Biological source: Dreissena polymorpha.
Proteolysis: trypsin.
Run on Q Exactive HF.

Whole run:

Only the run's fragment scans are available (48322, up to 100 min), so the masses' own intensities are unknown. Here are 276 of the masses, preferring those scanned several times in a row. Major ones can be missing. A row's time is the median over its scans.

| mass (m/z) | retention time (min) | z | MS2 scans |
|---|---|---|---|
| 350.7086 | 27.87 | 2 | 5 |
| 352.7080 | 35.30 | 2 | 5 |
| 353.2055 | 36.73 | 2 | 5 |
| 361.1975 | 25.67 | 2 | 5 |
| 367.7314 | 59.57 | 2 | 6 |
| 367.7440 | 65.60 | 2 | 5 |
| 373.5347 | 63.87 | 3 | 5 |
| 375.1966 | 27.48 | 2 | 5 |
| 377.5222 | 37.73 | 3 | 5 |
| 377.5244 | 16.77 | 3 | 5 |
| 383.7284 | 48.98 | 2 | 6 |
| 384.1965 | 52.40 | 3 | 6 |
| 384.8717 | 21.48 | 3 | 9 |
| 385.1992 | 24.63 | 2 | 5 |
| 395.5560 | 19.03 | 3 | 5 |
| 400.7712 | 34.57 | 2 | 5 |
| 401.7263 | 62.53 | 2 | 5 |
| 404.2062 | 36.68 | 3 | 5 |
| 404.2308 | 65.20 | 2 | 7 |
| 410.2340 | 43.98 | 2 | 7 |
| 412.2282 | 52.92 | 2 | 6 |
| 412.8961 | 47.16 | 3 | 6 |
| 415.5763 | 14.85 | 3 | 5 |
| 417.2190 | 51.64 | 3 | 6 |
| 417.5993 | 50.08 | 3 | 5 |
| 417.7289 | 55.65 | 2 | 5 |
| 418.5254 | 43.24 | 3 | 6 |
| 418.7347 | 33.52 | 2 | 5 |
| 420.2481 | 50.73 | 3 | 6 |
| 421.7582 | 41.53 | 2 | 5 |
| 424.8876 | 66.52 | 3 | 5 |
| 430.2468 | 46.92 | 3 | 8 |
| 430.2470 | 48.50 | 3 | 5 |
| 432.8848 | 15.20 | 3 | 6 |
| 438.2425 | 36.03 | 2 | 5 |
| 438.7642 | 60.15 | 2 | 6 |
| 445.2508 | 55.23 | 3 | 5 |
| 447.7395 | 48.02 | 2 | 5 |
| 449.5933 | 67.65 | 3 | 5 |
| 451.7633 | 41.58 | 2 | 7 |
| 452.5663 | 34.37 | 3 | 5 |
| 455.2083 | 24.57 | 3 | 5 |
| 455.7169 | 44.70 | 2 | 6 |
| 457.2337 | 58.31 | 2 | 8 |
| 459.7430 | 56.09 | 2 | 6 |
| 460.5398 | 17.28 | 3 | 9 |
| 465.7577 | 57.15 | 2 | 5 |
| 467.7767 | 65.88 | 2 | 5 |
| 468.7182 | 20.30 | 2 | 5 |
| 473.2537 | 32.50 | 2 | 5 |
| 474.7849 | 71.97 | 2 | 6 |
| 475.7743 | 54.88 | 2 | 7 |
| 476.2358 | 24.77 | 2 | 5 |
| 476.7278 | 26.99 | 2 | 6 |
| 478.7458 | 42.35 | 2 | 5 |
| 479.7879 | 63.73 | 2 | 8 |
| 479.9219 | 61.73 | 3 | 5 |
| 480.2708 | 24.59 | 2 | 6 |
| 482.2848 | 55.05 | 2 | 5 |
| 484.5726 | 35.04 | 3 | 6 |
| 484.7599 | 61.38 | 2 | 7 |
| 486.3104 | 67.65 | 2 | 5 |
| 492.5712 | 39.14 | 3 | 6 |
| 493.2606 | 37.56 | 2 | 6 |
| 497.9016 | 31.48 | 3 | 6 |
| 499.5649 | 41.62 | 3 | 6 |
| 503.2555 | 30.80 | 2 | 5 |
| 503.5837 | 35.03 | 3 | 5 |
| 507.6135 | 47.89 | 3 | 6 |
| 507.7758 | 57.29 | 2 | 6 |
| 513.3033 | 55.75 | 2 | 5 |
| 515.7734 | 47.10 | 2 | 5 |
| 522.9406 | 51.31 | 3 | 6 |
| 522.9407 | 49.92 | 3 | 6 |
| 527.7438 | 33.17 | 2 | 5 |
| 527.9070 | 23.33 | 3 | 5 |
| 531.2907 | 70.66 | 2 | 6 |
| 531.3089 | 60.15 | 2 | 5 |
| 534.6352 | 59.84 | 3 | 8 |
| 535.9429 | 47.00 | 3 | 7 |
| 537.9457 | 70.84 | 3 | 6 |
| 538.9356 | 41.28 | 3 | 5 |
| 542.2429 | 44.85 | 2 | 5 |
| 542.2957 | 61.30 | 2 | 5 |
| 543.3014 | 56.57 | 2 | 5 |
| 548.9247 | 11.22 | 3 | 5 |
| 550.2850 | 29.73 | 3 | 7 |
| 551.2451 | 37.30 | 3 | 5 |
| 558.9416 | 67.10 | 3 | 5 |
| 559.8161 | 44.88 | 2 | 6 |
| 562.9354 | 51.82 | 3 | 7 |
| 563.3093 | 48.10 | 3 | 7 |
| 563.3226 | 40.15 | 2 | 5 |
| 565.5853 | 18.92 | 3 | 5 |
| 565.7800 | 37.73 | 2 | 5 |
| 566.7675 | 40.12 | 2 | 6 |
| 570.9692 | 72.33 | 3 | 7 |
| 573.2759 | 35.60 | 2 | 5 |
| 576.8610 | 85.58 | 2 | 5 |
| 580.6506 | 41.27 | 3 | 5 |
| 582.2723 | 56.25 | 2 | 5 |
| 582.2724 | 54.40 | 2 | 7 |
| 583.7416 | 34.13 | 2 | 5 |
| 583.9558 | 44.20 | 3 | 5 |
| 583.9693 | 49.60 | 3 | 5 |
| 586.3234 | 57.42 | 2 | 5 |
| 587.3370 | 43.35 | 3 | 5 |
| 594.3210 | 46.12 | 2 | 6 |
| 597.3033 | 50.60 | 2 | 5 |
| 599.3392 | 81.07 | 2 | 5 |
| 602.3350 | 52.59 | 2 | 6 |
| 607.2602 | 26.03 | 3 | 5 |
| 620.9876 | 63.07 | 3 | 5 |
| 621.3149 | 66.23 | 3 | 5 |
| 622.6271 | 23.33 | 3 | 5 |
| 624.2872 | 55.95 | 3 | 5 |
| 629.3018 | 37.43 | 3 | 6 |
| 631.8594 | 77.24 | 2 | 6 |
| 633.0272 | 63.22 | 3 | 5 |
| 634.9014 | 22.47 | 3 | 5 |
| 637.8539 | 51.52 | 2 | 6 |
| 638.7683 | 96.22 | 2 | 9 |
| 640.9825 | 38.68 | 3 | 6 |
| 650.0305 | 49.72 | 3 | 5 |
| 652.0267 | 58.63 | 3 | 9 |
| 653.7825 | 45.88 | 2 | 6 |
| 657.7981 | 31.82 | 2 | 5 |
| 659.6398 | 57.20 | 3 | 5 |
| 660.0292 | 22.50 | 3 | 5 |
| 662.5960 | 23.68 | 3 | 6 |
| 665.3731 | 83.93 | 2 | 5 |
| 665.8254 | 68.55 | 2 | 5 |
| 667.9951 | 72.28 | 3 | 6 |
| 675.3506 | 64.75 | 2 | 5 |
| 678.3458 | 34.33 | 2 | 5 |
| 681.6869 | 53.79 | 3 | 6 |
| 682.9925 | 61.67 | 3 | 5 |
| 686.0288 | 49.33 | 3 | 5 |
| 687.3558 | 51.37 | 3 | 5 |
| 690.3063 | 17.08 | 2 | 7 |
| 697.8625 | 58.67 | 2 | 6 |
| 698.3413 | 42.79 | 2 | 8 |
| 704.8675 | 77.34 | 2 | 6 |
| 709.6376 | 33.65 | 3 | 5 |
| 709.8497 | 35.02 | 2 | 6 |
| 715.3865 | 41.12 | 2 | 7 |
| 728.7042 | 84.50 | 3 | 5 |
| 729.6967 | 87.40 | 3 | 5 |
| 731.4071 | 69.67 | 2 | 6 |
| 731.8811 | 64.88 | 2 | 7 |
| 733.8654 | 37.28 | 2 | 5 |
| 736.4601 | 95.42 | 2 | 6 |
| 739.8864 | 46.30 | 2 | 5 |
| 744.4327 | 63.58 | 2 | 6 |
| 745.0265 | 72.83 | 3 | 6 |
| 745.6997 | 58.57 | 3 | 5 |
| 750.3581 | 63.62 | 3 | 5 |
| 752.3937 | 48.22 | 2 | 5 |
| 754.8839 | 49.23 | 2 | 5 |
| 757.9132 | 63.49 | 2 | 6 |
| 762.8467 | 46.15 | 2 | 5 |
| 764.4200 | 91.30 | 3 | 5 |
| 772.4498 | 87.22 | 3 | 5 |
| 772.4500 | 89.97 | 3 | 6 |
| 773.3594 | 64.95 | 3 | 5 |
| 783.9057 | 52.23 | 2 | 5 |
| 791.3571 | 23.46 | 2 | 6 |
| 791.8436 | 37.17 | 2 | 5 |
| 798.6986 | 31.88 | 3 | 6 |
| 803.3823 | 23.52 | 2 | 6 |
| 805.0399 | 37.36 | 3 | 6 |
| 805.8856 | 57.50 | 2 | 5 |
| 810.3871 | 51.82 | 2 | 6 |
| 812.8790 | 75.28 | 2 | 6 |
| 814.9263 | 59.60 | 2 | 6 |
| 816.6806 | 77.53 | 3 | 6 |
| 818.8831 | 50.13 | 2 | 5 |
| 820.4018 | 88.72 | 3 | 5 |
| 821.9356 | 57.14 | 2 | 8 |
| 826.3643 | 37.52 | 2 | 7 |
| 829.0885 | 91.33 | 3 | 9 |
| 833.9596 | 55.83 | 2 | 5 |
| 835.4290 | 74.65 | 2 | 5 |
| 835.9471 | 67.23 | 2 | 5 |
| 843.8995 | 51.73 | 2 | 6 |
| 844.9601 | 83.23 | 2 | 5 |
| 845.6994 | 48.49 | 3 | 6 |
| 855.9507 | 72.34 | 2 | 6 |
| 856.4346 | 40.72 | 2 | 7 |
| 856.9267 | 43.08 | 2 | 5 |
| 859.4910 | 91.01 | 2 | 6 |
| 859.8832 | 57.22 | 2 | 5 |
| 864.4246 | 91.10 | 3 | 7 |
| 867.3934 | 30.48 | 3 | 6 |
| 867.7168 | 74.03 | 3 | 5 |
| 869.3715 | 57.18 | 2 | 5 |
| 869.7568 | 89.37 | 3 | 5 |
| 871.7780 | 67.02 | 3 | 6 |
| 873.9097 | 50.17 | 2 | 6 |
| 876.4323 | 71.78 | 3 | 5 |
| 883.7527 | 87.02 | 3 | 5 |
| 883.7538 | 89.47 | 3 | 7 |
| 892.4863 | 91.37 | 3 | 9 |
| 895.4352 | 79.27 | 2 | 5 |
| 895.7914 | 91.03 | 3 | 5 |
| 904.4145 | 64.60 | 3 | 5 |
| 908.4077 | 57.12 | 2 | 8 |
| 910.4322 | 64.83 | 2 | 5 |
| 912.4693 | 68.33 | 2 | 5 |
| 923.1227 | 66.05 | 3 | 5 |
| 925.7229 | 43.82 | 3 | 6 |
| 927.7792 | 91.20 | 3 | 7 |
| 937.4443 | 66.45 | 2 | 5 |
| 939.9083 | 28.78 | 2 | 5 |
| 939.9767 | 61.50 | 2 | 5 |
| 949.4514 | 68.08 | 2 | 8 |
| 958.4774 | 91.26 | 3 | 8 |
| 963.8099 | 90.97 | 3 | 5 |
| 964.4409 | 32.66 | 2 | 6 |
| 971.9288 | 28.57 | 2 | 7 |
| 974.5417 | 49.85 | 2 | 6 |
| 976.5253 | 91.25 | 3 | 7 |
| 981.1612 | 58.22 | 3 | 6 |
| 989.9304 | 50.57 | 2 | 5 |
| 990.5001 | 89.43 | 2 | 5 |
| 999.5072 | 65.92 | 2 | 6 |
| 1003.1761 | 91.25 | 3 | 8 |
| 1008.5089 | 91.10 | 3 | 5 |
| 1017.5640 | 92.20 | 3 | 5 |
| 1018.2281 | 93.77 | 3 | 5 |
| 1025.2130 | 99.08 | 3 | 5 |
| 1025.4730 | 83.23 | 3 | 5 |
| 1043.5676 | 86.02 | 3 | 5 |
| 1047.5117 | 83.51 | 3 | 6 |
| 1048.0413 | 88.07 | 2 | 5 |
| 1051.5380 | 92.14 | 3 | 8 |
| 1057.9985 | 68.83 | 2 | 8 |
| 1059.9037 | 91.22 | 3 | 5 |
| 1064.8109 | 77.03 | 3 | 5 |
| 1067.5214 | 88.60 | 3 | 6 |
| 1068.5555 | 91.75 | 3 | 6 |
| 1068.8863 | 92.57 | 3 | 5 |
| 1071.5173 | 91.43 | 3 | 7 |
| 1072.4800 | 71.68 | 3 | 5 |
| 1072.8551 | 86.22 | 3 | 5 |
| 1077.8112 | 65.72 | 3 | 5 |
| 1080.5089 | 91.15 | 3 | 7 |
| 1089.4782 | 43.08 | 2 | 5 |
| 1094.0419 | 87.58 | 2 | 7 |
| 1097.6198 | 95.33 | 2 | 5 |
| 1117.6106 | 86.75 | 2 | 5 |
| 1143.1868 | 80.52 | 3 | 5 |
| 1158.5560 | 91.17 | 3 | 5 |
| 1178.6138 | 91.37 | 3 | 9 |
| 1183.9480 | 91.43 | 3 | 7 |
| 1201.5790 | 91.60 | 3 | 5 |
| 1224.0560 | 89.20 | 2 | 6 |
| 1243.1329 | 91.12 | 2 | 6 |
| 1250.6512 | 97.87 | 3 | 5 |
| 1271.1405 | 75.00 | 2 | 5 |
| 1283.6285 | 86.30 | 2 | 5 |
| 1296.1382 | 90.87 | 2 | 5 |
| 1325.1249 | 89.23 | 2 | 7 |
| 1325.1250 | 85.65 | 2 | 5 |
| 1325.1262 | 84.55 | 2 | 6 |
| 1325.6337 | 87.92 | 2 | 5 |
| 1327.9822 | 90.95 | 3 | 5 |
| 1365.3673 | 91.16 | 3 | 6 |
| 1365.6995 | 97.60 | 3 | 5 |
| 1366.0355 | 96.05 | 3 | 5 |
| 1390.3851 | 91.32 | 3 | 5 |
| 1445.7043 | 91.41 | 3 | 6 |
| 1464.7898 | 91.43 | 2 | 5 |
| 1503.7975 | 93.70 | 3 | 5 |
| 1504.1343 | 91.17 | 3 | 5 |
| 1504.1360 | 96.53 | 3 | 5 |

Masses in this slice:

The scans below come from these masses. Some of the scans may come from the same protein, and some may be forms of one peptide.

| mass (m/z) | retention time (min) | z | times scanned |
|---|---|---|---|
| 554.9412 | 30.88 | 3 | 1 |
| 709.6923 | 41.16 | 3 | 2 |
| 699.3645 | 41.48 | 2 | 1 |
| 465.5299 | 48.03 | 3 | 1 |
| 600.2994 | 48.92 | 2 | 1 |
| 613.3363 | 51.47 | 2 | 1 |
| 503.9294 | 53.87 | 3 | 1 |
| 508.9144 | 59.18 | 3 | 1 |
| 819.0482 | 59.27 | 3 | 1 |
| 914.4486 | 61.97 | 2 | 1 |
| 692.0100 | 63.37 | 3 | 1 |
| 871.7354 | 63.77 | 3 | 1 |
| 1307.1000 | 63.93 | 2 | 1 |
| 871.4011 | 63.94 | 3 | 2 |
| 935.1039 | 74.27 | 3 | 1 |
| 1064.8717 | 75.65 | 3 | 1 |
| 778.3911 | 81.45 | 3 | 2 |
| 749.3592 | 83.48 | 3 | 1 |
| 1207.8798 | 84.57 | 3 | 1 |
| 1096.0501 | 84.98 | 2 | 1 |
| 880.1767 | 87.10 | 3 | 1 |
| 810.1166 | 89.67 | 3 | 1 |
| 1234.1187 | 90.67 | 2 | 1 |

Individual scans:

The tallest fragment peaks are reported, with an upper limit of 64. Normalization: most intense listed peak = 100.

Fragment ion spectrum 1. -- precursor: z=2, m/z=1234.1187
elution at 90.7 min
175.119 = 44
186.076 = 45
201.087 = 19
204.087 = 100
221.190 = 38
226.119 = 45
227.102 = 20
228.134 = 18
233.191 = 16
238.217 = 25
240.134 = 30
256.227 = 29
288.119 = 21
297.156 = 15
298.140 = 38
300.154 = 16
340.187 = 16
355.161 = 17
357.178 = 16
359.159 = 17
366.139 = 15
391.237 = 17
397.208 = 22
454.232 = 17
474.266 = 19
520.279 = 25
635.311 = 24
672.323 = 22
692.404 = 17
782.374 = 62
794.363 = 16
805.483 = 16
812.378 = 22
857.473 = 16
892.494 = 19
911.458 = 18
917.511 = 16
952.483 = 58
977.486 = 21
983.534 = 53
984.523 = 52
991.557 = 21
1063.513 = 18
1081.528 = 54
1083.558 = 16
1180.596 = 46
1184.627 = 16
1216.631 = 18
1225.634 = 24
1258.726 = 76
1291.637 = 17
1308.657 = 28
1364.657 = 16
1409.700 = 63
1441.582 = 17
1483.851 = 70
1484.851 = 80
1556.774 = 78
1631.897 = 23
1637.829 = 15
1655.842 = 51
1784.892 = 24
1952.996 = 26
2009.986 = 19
Peak assignments: y3+ +MLK at 391.237, y4+ +E at 520.279, y5+ +D at 635.311, y6+ +F at 782.374, y8+ +GI at 952.483, y9+ +E at 1081.528, y10+ +V at 1180.596, y11+ +Q at 1308.657, y12+ +T at 1409.700, y13+ +F at 1556.774, y14+ +V at 1655.842, y15+ +E at 1784.892, y17+ +PA at 1952.996, y18+ +G at 2009.986, b9+ at 812.378, b10+ +V at 911.458, y9-H2O+ at 1063.513, y11-NH3+ at 1291.637, y14-H2O+ at 1637.829, b3-H2O+ at 240.134, b9-H2O+ at 794.363, internal-AGP at 226.119, internal-SAE at 288.119, internal-AGPA at 297.156, internal-PAE at 298.140, internal-AEV at 300.154, internal-EAGP at 355.161, internal-QVE at 357.178, internal-SAEA at 359.159, internal-PAEV at 397.208
Plausible peptides: {"VSAEAGPAEVFTQVEGIFDEMLK": 0.90}
Source protein: adenylate kinase (DPMN_152544, A0A9D4FHM8)

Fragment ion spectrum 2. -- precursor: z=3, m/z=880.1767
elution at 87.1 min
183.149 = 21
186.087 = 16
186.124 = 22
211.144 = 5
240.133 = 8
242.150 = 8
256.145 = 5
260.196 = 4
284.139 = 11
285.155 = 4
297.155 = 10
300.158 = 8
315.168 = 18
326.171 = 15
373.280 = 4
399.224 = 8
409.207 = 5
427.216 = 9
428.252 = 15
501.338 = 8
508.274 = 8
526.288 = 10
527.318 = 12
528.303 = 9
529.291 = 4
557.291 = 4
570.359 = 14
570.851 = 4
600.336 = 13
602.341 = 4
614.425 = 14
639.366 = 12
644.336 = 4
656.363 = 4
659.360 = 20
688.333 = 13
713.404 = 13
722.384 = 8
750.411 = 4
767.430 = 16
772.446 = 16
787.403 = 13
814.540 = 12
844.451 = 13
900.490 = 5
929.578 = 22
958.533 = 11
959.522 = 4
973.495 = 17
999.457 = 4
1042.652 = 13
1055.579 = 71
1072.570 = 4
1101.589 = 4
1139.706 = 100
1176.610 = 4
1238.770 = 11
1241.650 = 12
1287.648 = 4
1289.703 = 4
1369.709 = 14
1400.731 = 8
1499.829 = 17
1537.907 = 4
Peak assignments: y2+ +LK at 260.196, y3+ +L at 373.280, y4+ +Q at 501.338, y5+ +L at 614.425, y7+ +TV at 814.540, y8+ +D at 929.578, y9+ +L at 1042.652, y10+ +P at 1139.706, y10++ at 570.359, y11+ +V at 1238.770, y14+ +GEL at 1537.907, b2+ +GK at 186.124, b3+ +E at 315.168, b4+ +L at 428.252, b5+ +T at 529.291, b6+ +A at 600.336, b8+ +IM at 844.451, b9+ +E at 973.495, b10+ +K at 1101.589, b12+ +GE at 1287.648, b12++ at 644.336, b13+ +L at 1400.731, b14+ +V at 1499.829, b14++ at 750.411, b3-H2O+ at 297.155, b5-H2O++ at 256.145, internal-PL-CO at 183.149, internal-PL at 211.144, internal-LQ at 242.150, internal-PLD at 326.171, internal-GELV at 399.224, internal-PLDT at 427.216, internal-PLDTV at 526.288
Plausible peptides: {"GKELTAIMEKGELVPLDTVLQLLK": 0.99}
Source protein: adenylate kinase (DPMN_152544, A0A9D4FHM8)

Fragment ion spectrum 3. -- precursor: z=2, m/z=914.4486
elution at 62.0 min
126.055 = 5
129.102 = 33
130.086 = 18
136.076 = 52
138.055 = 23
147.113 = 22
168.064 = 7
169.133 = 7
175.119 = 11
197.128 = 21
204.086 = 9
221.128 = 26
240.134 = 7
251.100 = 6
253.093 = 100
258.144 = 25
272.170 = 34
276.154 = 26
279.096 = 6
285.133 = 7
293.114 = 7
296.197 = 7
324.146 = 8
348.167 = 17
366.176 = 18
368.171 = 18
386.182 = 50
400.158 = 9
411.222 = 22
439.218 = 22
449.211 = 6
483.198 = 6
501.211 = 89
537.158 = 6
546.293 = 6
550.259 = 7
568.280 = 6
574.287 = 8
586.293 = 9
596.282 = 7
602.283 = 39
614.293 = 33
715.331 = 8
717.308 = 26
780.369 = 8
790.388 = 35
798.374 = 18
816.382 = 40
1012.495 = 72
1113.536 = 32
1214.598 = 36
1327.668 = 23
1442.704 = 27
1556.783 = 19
Peak assignments: y1+ +K at 147.113, y2+ +E at 276.154, y3+ +Y at 439.218, y4+ +Y at 602.283, y5+ +D at 717.308, y9+ at 1113.536, y10+ +T at 1214.598, y11+ +I at 1327.668, y12+ +D at 1442.704, y13++ +H at 790.388, b3+ +TFH at 386.182, b4+ +D at 501.211, b5+ +I at 614.293, b6+ +T at 715.331, b7+ +T at 816.382, b9+ +PV at 1012.495, y1-H2O+ at 129.102, y1-NH3+ at 130.086, y2-H2O+ at 258.144, b3-H2O+ at 368.171, b4-H2O+ at 483.198, b5-H2O+ at 596.282, b7-H2O+ at 798.374, a2+ at 221.128, internal-PV-CO at 169.133, internal-PV at 197.128, internal-DY-CO at 251.100, internal-HD at 253.093, internal-DY at 279.096, internal-FH at 285.133, internal-YE at 293.114, internal-PVV at 296.197, internal-HDI at 366.176, internal-FHD at 400.158, internal-PVVD at 411.222, internal-PVVDY at 574.287, imm. Y at 136.076
Plausible peptides: {"TFHDITTPVVDYYEK": 0.99}
Source protein: adenylate kinase (DPMN_152544, A0A9D4FHM8)

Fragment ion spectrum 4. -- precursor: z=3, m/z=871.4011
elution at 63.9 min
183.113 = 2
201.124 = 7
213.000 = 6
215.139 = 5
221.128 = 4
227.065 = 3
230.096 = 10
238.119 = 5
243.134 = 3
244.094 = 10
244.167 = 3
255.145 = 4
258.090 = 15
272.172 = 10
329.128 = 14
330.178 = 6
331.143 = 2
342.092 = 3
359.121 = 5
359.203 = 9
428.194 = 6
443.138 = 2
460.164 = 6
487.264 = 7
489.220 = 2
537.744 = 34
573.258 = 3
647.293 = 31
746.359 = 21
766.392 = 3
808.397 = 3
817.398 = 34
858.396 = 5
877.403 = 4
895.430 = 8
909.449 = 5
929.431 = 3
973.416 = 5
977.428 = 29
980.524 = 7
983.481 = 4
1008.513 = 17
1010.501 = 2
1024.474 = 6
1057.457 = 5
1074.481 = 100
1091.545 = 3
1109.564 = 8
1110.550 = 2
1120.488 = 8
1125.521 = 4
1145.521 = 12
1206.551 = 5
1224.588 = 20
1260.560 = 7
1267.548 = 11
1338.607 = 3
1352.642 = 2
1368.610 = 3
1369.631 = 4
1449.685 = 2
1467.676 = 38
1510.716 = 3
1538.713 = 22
Peak assignments: no assignments
Plausible peptides: unidentified

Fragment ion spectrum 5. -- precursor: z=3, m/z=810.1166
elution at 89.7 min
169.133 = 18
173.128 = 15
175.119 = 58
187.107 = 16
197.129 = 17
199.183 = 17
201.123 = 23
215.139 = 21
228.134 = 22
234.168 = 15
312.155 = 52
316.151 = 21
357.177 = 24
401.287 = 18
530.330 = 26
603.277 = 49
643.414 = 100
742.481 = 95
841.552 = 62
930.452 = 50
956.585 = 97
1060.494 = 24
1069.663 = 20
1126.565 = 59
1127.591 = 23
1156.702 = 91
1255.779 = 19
Peak assignments: y1+ +R at 175.119, y3+ +LI at 401.287, y4+ +E at 530.330, y5+ +L at 643.414, y6+ +V at 742.481, y7+ +V at 841.552, y8+ +D at 956.585, y9+ +L at 1069.663, y10+ +S at 1156.702, b2+ +LN at 228.134, b3+ +E at 357.177, b9+ at 1060.494, internal-SL-CO at 173.128, internal-VS at 187.107, internal-SL at 201.123, internal-SLD at 316.151
Plausible peptides: {"LNEIM[+15.9949]EKGELVSLDVVLELIR": 0.99}
Source protein: adenylate kinase (DPMN_152544, A0A9D4FHM8)

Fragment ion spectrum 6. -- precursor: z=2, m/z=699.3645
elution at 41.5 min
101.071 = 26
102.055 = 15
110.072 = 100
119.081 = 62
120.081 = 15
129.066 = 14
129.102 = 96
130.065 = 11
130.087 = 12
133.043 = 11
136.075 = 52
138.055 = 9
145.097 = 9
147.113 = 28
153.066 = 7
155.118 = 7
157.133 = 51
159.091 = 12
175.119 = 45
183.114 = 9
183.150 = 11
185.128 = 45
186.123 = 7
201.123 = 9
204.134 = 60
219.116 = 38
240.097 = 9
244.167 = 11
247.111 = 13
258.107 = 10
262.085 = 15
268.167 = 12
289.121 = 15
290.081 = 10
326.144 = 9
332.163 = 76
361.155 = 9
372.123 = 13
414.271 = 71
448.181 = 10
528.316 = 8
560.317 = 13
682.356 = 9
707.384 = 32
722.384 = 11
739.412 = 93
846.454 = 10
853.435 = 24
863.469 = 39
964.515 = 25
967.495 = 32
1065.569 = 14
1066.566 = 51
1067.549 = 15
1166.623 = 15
Peak assignments: y1+ +K at 147.113, y2+ +G at 204.134, y4+ +PI at 414.271, y5+ +N at 528.316, y7+ +PN at 739.412, y9+ +NN at 967.495, y10+ +V at 1066.566, b2+ +AI at 185.128, b3+ +M[+15.9949] at 332.163, y1-H2O+ at 129.102, y1-NH3+ at 130.087, y2-H2O+ at 186.123, y7-NH3+ at 722.384, b3-CH4SO+ at 268.167, a2+ at 157.133, internal-NNP at 326.144, internal-M[+15.9949]VN at 361.155
Plausible peptides: {"AIM[+15.9949]VNNPNNPIGK": 0.99}
Source protein: Aminotransferase class I/classII large domain-containing protein (DPMN_152896, A0A9D4FMR8)

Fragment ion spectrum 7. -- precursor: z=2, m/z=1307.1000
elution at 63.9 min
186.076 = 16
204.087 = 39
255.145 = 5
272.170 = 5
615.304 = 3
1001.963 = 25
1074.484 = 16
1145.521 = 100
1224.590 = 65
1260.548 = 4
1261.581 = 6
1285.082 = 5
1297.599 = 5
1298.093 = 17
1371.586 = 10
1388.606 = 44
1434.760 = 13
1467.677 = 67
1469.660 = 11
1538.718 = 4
Peak assignments: y12+ at 1074.484, y13+ +A at 1145.521, b12+ at 1467.677, b13+ +A at 1538.718, precursor-H2O++ at 1297.599, precursor-NH3++ at 1298.093
Plausible peptides: {"C[+57.0215]RNEEVIFQGFSANSVGGAGGQDGR with an M+1 precursor": 0.35}
Source protein: Uncharacterized protein (DPMN_046030, A0A9D4D5F2), if the peptide is right

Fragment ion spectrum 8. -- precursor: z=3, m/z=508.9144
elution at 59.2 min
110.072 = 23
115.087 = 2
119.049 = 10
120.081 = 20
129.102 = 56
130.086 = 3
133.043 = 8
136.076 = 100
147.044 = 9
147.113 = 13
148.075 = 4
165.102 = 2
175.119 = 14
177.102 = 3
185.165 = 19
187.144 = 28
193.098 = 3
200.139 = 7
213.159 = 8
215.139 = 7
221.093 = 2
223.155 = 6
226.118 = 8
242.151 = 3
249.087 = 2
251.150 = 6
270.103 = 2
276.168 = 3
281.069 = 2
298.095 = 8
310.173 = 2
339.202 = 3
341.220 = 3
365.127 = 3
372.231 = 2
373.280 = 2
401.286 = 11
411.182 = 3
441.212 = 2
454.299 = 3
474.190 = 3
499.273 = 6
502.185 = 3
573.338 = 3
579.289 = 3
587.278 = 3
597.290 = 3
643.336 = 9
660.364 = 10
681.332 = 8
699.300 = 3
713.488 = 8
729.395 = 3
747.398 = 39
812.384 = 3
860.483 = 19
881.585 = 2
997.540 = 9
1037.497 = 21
Peak assignments: y1+ +R at 175.119, y3+ +LL at 401.286, y5+ +GD at 573.338, y6+ +S at 660.364, y7+ +S at 747.398, y8+ +L at 860.483, y9+ +H at 997.540, y9++ at 499.273, y10++ +C[+57.0215] at 579.289, y12++ +GF at 681.332, b2+ +YG at 221.093, y6-NH3+ at 643.336, y7-H2O+ at 729.395, a2+ at 193.098, internal-HL-CO at 223.155, internal-HL at 251.150, internal-C[+57.0215]H-CO at 270.103, internal-C[+57.0215]H at 298.095, internal-GFC[+57.0215] at 365.127, internal-C[+57.0215]HL at 411.182, internal-GFC[+57.0215]H at 502.185, imm. H at 110.072, imm. F at 120.081, imm. C(cam) at 133.043, imm. Y at 136.076
Plausible peptides: {"YGFC[+57.0215]HLSSGDLLR": 0.99}
Source protein: adenylate kinase (DPMN_152544, A0A9D4FHM8)

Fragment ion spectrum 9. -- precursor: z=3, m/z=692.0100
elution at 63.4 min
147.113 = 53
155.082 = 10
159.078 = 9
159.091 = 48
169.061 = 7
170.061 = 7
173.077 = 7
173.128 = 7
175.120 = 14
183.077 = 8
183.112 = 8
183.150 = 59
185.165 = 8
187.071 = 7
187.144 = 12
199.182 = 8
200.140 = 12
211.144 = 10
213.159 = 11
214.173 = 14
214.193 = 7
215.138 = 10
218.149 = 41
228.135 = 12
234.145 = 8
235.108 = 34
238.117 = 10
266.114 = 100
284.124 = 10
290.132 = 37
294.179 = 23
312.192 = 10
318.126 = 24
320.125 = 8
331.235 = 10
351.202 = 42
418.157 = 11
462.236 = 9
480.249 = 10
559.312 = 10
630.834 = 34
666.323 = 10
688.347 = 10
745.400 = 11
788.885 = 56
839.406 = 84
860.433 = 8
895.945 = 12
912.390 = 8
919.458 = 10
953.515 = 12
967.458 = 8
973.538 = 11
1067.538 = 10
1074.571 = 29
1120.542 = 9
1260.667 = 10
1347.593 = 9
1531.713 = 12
Peak assignments: y1+ +K at 147.113, y2+ +A at 218.149, y3+ +I at 331.235, y7+ at 860.433, y8+ +L at 973.538, y9+ +T at 1074.571, y10+ +W at 1260.667, y10++ at 630.834, y11++ +D at 688.347, y13++ +SN at 788.885, y14++ +T at 839.406, y15++ +L at 895.945, b2+ +EG at 187.071, b3+ +P at 284.124, y2-H2O+ at 200.140, b2-H2O+ at 169.061, b3-H2O+ at 266.114, b5-H2O+ at 480.249, a2+ at 159.078, internal-GP at 155.082, internal-PL-CO at 183.150, internal-LT-CO at 187.144, internal-PL at 211.144, internal-LT at 215.138, internal-PLT-H2O at 294.179, internal-PLT at 312.192, internal-TSND at 418.157, imm. W at 159.091
Plausible peptides: {"EGPLTSNDWTLDREEIAK": 0.99}
Source protein: Aminotransferase class I/classII large domain-containing protein (DPMN_152896, A0A9D4FMR8)

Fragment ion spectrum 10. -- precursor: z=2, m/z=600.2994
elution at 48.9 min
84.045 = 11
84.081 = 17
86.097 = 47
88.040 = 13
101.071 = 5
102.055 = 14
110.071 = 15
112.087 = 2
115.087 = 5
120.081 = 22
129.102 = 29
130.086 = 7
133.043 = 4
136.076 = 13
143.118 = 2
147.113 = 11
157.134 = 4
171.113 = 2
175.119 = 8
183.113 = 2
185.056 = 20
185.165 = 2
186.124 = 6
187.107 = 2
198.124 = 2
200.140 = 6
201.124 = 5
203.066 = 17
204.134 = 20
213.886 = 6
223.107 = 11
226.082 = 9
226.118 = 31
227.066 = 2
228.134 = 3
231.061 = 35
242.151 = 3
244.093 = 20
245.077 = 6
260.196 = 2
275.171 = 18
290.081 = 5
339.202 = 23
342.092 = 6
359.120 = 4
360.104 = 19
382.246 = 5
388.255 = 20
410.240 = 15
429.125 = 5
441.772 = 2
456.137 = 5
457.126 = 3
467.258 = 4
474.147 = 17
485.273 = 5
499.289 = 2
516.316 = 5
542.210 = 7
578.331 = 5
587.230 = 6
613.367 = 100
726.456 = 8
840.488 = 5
Peak assignments: y1+ +K at 147.113, y2+ +G at 204.134, y3+ +A at 275.171, y4+ +L at 388.255, y5+ +Q at 516.316, y6+ +P at 613.367, y7+ +I at 726.456, y8+ +N at 840.488, y9++ +E at 485.273, b2+ +DD at 231.061, b3+ +E at 360.104, b4+ +N at 474.147, b5+ +I at 587.230, y1-H2O+ at 129.102, y1-NH3+ at 130.086, y2-H2O+ at 186.124, y2-NH3+ at 187.107, y5-NH3+ at 499.289, b3-H2O+ at 342.092, b4-H2O+ at 456.137, a1+ at 88.040, a2+ at 203.066, internal-PQ-CO at 198.124, internal-NI-CO at 200.140, internal-EN-H2O at 226.082, internal-PQ at 226.118, internal-DE-H2O at 227.066, internal-NI at 228.134, internal-QL at 242.151, internal-EN at 244.093, internal-DE at 245.077, internal-IPQ at 339.202, internal-DEN at 359.120, internal-PQLA at 410.240, internal-PQLAG at 467.258, imm. E-H2O at 84.045, imm. K-NH3 at 84.081, imm. L/I at 86.097, imm. Q at 101.071, imm. E at 102.055
Plausible peptides: {"DDENIPQLAGK": 0.99}
Source protein: FAS1 domain-containing protein (DPMN_120420, A0A9D4GN94)

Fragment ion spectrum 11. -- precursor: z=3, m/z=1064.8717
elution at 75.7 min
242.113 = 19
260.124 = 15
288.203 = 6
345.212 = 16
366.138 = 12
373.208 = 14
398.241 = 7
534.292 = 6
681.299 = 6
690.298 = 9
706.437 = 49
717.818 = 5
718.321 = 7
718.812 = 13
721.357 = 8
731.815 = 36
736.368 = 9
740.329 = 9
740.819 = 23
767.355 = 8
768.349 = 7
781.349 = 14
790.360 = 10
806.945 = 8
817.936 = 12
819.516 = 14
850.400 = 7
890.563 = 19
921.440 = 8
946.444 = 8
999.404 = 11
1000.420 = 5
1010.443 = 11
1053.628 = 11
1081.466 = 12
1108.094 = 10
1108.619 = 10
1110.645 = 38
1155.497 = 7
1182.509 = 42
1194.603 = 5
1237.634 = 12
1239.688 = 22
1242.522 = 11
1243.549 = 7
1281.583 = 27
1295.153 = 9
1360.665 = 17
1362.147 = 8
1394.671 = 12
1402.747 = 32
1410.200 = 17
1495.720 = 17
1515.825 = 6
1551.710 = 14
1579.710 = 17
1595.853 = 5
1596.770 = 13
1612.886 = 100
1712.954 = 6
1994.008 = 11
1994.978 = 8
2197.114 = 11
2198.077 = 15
Peak assignments: b14+ at 1402.747, b15+ +I at 1515.825, b16+ +P at 1612.886, b16++ at 806.945, y11-H2O+ at 1182.509, b16-NH3+ at 1595.853, precursor++ at 1596.770
Plausible peptides: {"HILIATGGRPAMPSIPGGEHAISSDGFFDLE": 0.15, "C[+57.0215]GAKALVTM[+15.9949]FERPPPLC[+57.0215]LRC[+57.0215]HTVGHIR": 0.10}
Different peptides fit this precursor.
Source protein: Glutathione reductase (DPMN_140831, A0A9D4GC94), if the peptide is right

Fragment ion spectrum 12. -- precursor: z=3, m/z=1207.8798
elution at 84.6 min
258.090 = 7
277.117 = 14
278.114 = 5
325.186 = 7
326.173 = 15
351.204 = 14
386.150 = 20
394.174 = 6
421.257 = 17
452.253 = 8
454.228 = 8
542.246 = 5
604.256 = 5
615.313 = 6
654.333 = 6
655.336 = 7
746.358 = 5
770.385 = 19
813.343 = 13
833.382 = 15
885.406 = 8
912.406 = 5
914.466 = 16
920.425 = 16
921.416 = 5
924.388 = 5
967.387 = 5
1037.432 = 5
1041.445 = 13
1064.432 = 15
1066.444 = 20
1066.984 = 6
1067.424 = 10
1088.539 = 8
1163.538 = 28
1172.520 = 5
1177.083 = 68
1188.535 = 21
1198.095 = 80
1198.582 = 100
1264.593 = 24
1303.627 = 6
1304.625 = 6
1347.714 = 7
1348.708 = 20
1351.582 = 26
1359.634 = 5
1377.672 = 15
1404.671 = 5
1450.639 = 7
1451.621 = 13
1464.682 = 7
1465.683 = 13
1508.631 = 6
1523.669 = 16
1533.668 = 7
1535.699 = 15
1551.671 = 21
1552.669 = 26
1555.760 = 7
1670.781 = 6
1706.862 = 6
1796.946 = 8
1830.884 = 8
Peak assignments: y7+ at 813.343, y8+ +V at 912.406, y9+ +E at 1041.445, y10+ +F at 1188.535, y12+ +LY at 1464.682, y13+ +A at 1535.699, b11+ at 1351.582, b12+ +V at 1450.639, b13+ +T at 1551.671, y14-NH3++ at 833.382, y28-H2O++ at 1670.781, b13-H2O+ at 1533.668, a13+ at 1523.669, y12+ iso1 at 1465.683, b13+ iso1 at 1552.669
Plausible peptides: {"EMEQGTRFENEVTPC[+57.0215]QFALYFEVSDMTMTK with an M+3 precursor": 0.85}
Source protein: adenylate kinase (DPMN_152544, A0A9D4FHM8)

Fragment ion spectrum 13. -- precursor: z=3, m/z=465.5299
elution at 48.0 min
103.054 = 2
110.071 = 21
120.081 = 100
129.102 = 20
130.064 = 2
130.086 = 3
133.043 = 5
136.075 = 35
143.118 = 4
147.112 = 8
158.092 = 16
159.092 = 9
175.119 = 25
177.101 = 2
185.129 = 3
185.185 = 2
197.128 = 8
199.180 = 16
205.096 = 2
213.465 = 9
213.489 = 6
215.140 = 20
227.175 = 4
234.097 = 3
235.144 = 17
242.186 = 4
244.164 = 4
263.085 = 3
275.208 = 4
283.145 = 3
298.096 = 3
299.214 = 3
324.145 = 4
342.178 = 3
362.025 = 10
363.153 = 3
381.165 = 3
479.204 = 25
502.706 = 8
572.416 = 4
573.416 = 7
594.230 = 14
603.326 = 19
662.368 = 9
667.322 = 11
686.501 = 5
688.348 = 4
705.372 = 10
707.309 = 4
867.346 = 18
Peak assignments: y1+ +R at 175.119, y4+ +GSC[+57.0215] at 479.204, y5+ +D at 594.230, y6+ +L at 707.309, y7+ +C[+57.0215] at 867.346, y8++ +H at 502.706, b2+ +FG at 205.096, y1-NH3+ at 158.092, a2+ at 177.101, internal-HC[+57.0215] at 298.096, internal-WH at 324.145, internal-GWH at 381.165, imm. H at 110.071, imm. F at 120.081, imm. C(cam) at 133.043, imm. W at 159.092
Plausible peptides: {"FGWHC[+57.0215]LDGSC[+57.0215]R": 0.99}
Source protein: Uncharacterized protein (DPMN_014557, A0A9D4S3J8)

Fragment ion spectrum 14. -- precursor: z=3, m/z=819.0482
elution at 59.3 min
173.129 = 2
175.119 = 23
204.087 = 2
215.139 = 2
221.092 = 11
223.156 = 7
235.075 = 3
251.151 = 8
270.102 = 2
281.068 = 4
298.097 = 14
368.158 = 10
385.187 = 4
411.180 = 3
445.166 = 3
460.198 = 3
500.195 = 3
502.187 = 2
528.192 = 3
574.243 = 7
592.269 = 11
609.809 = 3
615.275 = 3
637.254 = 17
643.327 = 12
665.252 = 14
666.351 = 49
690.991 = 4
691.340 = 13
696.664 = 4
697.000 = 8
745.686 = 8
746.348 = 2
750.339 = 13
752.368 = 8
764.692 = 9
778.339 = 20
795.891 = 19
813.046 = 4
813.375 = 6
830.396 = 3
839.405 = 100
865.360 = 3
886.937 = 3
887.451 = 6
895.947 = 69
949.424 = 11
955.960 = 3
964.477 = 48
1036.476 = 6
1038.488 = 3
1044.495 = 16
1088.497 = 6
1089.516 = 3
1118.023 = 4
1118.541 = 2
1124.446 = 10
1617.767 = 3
Compared with scan 8, the neutral mass is about 930.40 Da heavier. Recurring here: that scan's b2+ and y1+. Shifted by that mass, divided by the ion's charge: that scan's y9++ to 964.477 (y18++ here), y10++ to 1044.495 (y19++ here).
Peak assignments: y1+ +R at 175.119, y6+ at 592.269, y7+ +V at 691.340, y9+ +EE at 949.424, y11++ +LR at 609.809, y12++ +L at 666.351, y14++ +GD at 752.368, y15++ +S at 795.891, y16++ +S at 839.405, y17++ +L at 895.947, y18++ +H at 964.477, y19++ +C[+57.0215] at 1044.495, y19+++ at 696.664, y20++ +F at 1118.023, y20+++ at 745.686, y21+++ +G at 764.692, b2+ +YG at 221.092, b3+ +F at 368.158, b4+ +C[+57.0215] at 528.192, b5+ +H at 665.252, b6+ +L at 778.339, b7+ +S at 865.360, b10+ +SGD at 1124.446, y10-NH3+ at 1088.497, y16-H2O++ at 830.396, y17-H2O++ at 886.937, y18-NH3++ at 955.960, b14-H2O+ at 1617.767, a4+ at 500.195, a5+ at 637.254, a6+ at 750.339, precursor-H2O+++ at 813.046, precursor-NH3+++ at 813.375, internal-HL-CO at 223.156, internal-HL at 251.151, internal-C[+57.0215]H-CO at 270.102, internal-C[+57.0215]H at 298.097, internal-C[+57.0215]HL at 411.180, internal-FC[+57.0215]H at 445.166, internal-GFC[+57.0215]H at 502.187, y19+++ iso1 at 697.000
Plausible peptides: {"YGFC[+57.0215]HLSSGDLLREEVGSGSER": 0.99}
Source protein: adenylate kinase (DPMN_152544, A0A9D4FHM8)

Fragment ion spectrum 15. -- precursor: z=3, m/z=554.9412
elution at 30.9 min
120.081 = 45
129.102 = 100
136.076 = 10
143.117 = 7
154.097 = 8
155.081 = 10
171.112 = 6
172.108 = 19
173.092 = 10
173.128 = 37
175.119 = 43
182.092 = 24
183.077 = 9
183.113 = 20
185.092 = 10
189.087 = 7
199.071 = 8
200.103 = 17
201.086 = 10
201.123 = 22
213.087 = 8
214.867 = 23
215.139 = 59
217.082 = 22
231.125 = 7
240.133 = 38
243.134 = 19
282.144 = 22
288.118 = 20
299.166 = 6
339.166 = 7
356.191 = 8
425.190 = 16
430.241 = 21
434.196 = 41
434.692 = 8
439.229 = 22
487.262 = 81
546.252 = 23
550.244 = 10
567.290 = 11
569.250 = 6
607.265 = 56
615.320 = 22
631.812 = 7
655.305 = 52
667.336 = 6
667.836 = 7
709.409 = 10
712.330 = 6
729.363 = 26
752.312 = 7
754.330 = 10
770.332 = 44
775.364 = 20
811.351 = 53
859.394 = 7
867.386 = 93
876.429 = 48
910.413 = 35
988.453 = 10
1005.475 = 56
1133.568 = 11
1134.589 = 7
Peak assignments: y1+ +R at 175.119, y4+ +GPT at 430.241, y5+ +G at 487.262, y6+ +Q at 615.320, y7+ +N at 729.363, y8+ +F at 876.429, y9+ +E at 1005.475, y10+ +K at 1133.568, y10++ at 567.290, y11++ +E at 631.812, y14++ +SEA at 775.364, b2+ +LS at 201.123, y3-NH3+ at 356.191, y7-NH3+ at 712.330, y9-NH3+ at 988.453, b2-H2O+ at 183.113, a2+ at 173.128, internal-SEA at 288.118, imm. F at 120.081
Plausible peptides: {"LSEAEKEFNQGGPTR": 0.99}
Source protein: Lissencephaly-1 homolog (DPMN_033976, A0A9D4M714)

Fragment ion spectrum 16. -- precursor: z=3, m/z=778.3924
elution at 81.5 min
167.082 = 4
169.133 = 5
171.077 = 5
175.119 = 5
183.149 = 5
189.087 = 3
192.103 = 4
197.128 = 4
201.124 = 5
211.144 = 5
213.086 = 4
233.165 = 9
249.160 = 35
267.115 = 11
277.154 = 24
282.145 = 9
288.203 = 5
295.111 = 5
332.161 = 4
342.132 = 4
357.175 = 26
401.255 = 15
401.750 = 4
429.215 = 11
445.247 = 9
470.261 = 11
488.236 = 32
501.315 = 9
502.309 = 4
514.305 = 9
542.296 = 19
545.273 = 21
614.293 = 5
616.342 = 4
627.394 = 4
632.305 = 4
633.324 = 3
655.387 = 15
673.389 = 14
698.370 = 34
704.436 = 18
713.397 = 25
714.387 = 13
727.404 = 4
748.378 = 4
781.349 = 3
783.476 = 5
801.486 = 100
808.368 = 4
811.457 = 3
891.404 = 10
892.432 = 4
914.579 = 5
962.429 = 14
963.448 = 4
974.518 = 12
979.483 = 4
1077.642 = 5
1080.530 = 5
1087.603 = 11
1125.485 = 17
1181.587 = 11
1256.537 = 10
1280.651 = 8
Peak assignments: y6+ at 704.436, y7+ +P at 801.486, y7++ at 401.255, y8+ +L at 914.579, y9+ +Y at 1077.642, b2+ +ST at 189.087, b9+ at 962.429, b10+ +Y at 1125.485, b11+ +M at 1256.537, y7-H2O+ at 783.476, b2-H2O+ at 171.077, internal-PPS at 282.145, internal-PSF at 332.161, internal-PPSF at 429.215, internal-PSFL at 445.247, internal-PPSFL at 542.296, internal-PPSFLL at 655.387
Plausible peptides: {"STEC[+57.0215]GKEGLYMYLPPSFLLK": 0.40}

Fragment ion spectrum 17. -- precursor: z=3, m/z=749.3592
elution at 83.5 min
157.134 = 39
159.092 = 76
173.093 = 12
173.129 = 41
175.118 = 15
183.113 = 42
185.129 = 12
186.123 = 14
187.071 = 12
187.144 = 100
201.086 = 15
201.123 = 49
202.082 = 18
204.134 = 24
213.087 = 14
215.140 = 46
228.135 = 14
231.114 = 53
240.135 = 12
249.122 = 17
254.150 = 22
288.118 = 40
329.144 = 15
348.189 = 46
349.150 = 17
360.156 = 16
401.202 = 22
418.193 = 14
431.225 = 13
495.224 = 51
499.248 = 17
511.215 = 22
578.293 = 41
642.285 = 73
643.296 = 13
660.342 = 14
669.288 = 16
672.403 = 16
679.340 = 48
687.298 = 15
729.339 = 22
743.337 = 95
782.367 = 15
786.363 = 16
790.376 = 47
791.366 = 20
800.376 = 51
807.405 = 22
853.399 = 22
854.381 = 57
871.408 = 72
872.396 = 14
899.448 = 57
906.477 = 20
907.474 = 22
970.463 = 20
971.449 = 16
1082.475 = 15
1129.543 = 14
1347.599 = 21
Peak assignments: y3+ +NSK at 348.189, y4+ +M[+15.9949] at 495.224, y5+ +F at 642.285, y6+ +T at 743.337, y7+ +Q at 871.408, y8+ +V at 970.463, y11+ +FTE at 1347.599, b2+ +IS at 201.123, b4+ +AE at 401.202, b8+ at 729.339, b9+ +A at 800.376, b10+ +V at 899.448, y4-CH4SO+ at 431.225, y5-CH4SO+ at 578.293, y6-CH4SO+ at 679.340, y7-H2O+ at 853.399, y7-NH3+ at 854.381, y9-NH3+ at 1082.475, b2-H2O+ at 183.113, b3-H2O+ at 254.150, b9-H2O+ at 782.367, b12-H2O+ at 1129.543, a2+ at 173.129, internal-AE-CO at 173.093, internal-EG at 187.071, internal-AE at 201.086, internal-NS at 202.082, internal-VQ at 228.135, internal-FT-H2O at 231.114, internal-FT at 249.122, internal-SAE at 288.118, internal-GGVD at 329.144
Plausible peptides: {"ISAEGGVDAVFTEVQTFM[+15.9949]NSK": 0.99}
Source protein: adenylate kinase (DPMN_152544, A0A9D4FHM8)

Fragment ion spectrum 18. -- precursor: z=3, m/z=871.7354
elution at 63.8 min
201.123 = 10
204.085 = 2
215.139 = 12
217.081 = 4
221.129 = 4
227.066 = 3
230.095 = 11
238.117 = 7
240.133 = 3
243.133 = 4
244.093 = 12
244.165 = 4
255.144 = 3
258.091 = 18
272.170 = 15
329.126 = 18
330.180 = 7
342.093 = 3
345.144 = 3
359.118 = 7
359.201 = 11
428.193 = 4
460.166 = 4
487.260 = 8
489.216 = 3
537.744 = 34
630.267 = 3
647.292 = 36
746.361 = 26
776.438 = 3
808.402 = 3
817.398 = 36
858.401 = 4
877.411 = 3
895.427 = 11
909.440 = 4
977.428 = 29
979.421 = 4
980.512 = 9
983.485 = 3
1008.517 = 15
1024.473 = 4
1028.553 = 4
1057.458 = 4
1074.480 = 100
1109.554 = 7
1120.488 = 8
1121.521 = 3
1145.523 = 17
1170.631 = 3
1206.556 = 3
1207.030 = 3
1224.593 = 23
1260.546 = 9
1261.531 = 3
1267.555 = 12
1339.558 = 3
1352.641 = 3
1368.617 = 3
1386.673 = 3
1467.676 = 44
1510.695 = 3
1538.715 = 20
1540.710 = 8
Peak assignments: no assignments
Plausible peptides: unknown

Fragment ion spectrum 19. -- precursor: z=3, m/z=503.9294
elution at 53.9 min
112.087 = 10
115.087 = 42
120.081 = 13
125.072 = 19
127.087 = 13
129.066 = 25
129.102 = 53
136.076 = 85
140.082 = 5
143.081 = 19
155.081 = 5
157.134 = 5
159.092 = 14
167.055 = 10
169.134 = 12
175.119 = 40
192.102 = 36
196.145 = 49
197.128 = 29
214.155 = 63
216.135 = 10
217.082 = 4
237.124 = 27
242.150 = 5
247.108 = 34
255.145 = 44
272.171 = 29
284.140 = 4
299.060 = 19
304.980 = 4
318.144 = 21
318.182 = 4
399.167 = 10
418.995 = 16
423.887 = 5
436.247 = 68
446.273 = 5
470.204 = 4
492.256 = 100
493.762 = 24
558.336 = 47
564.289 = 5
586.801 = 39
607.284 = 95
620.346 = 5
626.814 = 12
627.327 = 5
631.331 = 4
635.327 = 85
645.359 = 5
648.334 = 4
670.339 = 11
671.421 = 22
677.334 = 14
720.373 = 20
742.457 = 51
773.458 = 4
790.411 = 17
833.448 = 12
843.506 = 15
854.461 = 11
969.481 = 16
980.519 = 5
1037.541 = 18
Peak assignments: y1+ +R at 175.119, y2+ +P at 272.171, y4+ +GY at 492.256, y5+ +D at 607.284, y6+ +I at 720.373, y7+ +L at 833.448, y8+ +F at 980.519, y9+ +G at 1037.541, b2+ +AA at 143.081, b5++ +DSK at 237.124, b8+ +GFL at 790.411, y2-NH3+ at 255.145, b2-H2O+ at 125.072, a2+ at 115.087, internal-GYP at 318.144, internal-GFL at 318.182, internal-KGFL at 446.273, imm. R-NH3 at 112.087, imm. F at 120.081, imm. Y at 136.076
Plausible peptides: {"AADSKGFLIDGYPR": 0.99}
Source protein: adenylate kinase (DPMN_152544, A0A9D4FHM8)

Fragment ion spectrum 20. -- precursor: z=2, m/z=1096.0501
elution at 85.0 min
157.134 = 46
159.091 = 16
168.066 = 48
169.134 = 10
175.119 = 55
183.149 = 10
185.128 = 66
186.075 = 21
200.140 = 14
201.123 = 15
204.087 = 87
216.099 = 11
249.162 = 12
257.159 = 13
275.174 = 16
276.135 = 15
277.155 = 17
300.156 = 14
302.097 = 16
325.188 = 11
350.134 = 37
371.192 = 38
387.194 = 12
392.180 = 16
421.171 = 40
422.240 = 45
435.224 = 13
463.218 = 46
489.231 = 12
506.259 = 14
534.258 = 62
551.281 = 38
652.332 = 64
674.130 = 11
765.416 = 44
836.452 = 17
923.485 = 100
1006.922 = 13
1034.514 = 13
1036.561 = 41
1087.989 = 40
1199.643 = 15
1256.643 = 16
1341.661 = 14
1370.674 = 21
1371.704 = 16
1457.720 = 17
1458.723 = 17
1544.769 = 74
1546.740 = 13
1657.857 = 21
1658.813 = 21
Peak assignments: y2+ +QK at 275.174, y3+ +F at 422.240, y4+ +E at 551.281, y5+ +T at 652.332, y6+ +L at 765.416, y7+ +A at 836.452, y8+ +S at 923.485, y9+ +I at 1036.561, y10+ +Y at 1199.643, y11+ +G at 1256.643, y12+ +N at 1370.674, y13+ +S at 1457.720, y14+ +S at 1544.769, y15+ +L at 1657.857, b2+ +AI at 185.128, b4+ +AD at 371.192, b5+ +Y at 534.258, y2-H2O+ at 257.159, a2+ at 157.134, a5+ at 506.259, internal-LS at 201.123, internal-YL-CO at 249.162, internal-FQ at 276.135, internal-YL at 277.155, internal-IAD at 300.156, internal-ADY at 350.134, internal-DYL at 392.180, internal-YISA at 435.224, internal-IADY at 463.218, y13+ iso1 at 1458.723
Plausible peptides: {"AIADYLSSNGYISALTEFQK": 0.99}
Source protein: Lissencephaly-1 homolog (DPMN_033976, A0A9D4M714)

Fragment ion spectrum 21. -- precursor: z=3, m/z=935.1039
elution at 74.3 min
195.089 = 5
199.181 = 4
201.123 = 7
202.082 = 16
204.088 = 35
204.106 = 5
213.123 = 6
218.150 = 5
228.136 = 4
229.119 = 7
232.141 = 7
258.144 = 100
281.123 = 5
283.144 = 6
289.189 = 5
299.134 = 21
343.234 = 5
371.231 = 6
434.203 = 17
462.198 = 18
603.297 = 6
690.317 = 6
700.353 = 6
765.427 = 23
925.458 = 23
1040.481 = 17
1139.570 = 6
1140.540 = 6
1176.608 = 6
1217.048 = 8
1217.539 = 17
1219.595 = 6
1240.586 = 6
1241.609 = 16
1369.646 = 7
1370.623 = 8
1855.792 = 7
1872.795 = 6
Peak assignments: y2+ +AK at 218.150, y3+ +A at 289.189, y7+ at 765.427, y8+ +C[+57.0215] at 925.458, y9+ +D at 1040.481, y10+ +V at 1139.570, y11+ +T at 1240.586, y12+ +E at 1369.646, y16+ at 1872.795, y21++ at 1217.048, b3+ +SGL at 258.144, b4+ +I at 371.231, y2-NH3+ at 201.123, y16-NH3+ at 1855.792, a4+ at 343.234, internal-SN at 202.082, internal-VE at 229.119, internal-PSN-H2O at 281.123, internal-PSN at 299.134, internal-PSNY at 462.198
Plausible peptides: {"SGLIPSNYVEENMETVDC[+57.0215]PLHEAAK": 0.90}
Source protein: Osteoclast-stimulating factor 1 (DPMN_112579, A0A9D4KGK6)

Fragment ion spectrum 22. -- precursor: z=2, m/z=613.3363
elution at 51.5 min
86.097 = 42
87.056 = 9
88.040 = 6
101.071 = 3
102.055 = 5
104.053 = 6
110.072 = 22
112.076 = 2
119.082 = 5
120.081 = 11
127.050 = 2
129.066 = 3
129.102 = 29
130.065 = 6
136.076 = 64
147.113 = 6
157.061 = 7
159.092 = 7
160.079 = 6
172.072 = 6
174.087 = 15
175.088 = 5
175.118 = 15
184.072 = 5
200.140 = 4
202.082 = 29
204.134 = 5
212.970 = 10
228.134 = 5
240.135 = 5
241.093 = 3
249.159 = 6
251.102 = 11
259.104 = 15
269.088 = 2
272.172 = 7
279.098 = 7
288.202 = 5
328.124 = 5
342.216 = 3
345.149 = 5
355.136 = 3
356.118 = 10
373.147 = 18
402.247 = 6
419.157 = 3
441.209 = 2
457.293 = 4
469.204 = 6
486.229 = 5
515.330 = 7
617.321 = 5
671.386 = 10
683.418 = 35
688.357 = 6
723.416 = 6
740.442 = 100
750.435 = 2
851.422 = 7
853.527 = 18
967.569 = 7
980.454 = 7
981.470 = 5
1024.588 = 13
Peak assignments: y1+ +R at 175.118, y2+ +L at 288.202, y3+ +N at 402.247, y4+ +L at 515.330, y6+ +PA at 683.418, y6++ at 342.216, y7+ +G at 740.442, y8+ +I at 853.527, y9+ +N at 967.569, y10+ +G at 1024.588, b2+ +NS at 202.082, b3+ +G at 259.104, b4+ +N at 373.147, b5+ +I at 486.229, y7-NH3+ at 723.416, b2-H2O+ at 184.072, b3-H2O+ at 241.093, b4-H2O+ at 355.136, b4-NH3+ at 356.118, b5-NH3+ at 469.204, a1+ at 87.056, a2+ at 174.087, a4+ at 345.149, internal-GN at 172.072, internal-NI-CO at 200.140, internal-NI at 228.134, imm. L/I at 86.097
Plausible peptides: {"NSGNIGPALNLR": 0.99}
Source protein: Uncharacterized protein (DPMN_181446, A0A9D4I3Q6)

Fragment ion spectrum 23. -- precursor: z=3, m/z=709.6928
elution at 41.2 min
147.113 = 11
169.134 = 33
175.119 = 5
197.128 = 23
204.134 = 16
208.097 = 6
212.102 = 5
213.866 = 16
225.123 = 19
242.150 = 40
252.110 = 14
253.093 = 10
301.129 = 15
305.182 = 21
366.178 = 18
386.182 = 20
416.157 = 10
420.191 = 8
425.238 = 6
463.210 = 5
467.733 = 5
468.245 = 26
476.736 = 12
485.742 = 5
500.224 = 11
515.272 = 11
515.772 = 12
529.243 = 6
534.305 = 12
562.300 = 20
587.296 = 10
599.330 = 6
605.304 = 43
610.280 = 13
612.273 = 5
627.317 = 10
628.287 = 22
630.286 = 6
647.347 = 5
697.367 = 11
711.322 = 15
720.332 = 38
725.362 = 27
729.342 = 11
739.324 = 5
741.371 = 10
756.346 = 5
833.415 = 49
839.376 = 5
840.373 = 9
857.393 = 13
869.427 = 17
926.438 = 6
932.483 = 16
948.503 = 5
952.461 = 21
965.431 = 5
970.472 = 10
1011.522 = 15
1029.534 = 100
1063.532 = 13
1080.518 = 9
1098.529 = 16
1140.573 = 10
Peak assignments: y1+ +K at 147.113, y2+ +G at 204.134, y3+ +T at 305.182, y4+ +Y at 468.245, y5+ +H at 605.304, y6+ +D at 720.332, y7+ +I at 833.415, y8+ +V at 932.483, y9+ +P at 1029.534, y9++ at 515.272, b2+ +LQ at 242.150, b6+ at 741.371, b7+ +Q at 869.427, b8+ +T at 970.472, b8++ at 485.742, b9+ +Q at 1098.529, y5-H2O+ at 587.296, y9-H2O+ at 1011.522, y10-NH3+ at 1140.573, b2-NH3+ at 225.123, b8-H2O+ at 952.461, b8-H2O++ at 476.736, b9-H2O+ at 1080.518, internal-PV-CO at 169.134, internal-PV at 197.128, internal-HN at 252.110, internal-DH at 253.093, internal-HY at 301.129, internal-IDH at 366.178, internal-TFH at 386.182, internal-DHY at 416.157, internal-PVID at 425.238, internal-TFHN at 500.224, internal-IDHY at 529.243, internal-PVIDH at 562.300, internal-PVIDHY at 725.362, y9++ iso1 at 515.772
Plausible peptides: {"LQTFHNQTQPVIDHYTGK": 0.99}
Source protein: adenylate kinase (DPMN_152544, A0A9D4FHM8)

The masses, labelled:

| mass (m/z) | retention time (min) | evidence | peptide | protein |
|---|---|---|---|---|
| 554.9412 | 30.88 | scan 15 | LSEAEKEFNQGGPTR | Lissencephaly-1 homolog (A0A9D4M714) |
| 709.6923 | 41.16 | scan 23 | LQTFHNQTQPVIDHYTGK | adenylate kinase (A0A9D4FHM8) |
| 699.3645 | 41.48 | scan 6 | AIM[+15.9949]VNNPNNPIGK | Aminotransferase class I/classII large domain-containing protein (A0A9D4FMR8) |
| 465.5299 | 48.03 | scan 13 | FGWHC[+57.0215]LDGSC[+57.0215]R | Uncharacterized protein (A0A9D4S3J8) |
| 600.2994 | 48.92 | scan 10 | DDENIPQLAGK | FAS1 domain-containing protein (A0A9D4GN94) |
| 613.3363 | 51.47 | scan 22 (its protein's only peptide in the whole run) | NSGNIGPALNLR | Uncharacterized protein (A0A9D4I3Q6) (rests on one peptide) |
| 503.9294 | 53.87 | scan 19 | AADSKGFLIDGYPR | adenylate kinase (A0A9D4FHM8) |
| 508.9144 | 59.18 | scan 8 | YGFC[+57.0215]HLSSGDLLR | adenylate kinase (A0A9D4FHM8) |
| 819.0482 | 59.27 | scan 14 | YGFC[+57.0215]HLSSGDLLREEVGSGSER | adenylate kinase (A0A9D4FHM8) |
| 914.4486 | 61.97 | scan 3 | TFHDITTPVVDYYEK | adenylate kinase (A0A9D4FHM8) |
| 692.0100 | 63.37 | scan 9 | EGPLTSNDWTLDREEIAK | Aminotransferase class I/classII large domain-containing protein (A0A9D4FMR8) |
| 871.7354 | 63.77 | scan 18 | unknown | - |
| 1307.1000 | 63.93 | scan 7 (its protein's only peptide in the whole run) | C[+57.0215]RNEEVIFQGFSANSVGGAGGQDGR with an M+1 precursor (only a guess) | Uncharacterized protein (A0A9D4D5F2), if the peptide is right (rests on one peptide) |
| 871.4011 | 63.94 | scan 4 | unknown | - |
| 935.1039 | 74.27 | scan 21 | SGLIPSNYVEENMETVDC[+57.0215]PLHEAAK | Osteoclast-stimulating factor 1 (A0A9D4KGK6) |
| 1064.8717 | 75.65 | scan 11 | HILIATGGRPAMPSIPGGEHAISSDGFFDLE (only a guess) | Glutathione reductase (A0A9D4GC94), if the peptide is right |
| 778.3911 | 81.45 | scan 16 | STEC[+57.0215]GKEGLYMYLPPSFLLK (only a guess) | - |
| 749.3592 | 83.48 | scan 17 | ISAEGGVDAVFTEVQTFM[+15.9949]NSK | adenylate kinase (A0A9D4FHM8) |
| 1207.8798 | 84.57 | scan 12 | EMEQGTRFENEVTPC[+57.0215]QFALYFEVSDMTMTK with an M+3 precursor | adenylate kinase (A0A9D4FHM8) |
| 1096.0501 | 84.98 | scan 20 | AIADYLSSNGYISALTEFQK | Lissencephaly-1 homolog (A0A9D4M714) |
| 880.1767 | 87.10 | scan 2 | GKELTAIMEKGELVPLDTVLQLLK | adenylate kinase (A0A9D4FHM8) |
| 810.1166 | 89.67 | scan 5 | LNEIM[+15.9949]EKGELVSLDVVLELIR | adenylate kinase (A0A9D4FHM8) |
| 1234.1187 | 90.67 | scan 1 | VSAEAGPAEVFTQVEGIFDEMLK | adenylate kinase (A0A9D4FHM8) |

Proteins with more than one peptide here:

- Scans 1, 2, 3, 5, 8, 12, 14, 17, 19 and 23: 10 peptides of adenylate kinase (DPMN_152544, A0A9D4FHM8). These scans cover residues 69-92, 99-142, 167-181, 188-210, 243-264, 268-288, 361-378 and 384-404 of its 406 residues.
- Scans 6 and 9: 2 peptides of Aminotransferase class I/classII large domain-containing protein (DPMN_152896, A0A9D4FMR8). These scans cover residues 152-169 and 177-189 of its 426 residues.
- Scans 15 and 20: 2 peptides of Lissencephaly-1 homolog (DPMN_033976, A0A9D4M714). These scans cover residues 14-33 and 70-84 of its 407 residues.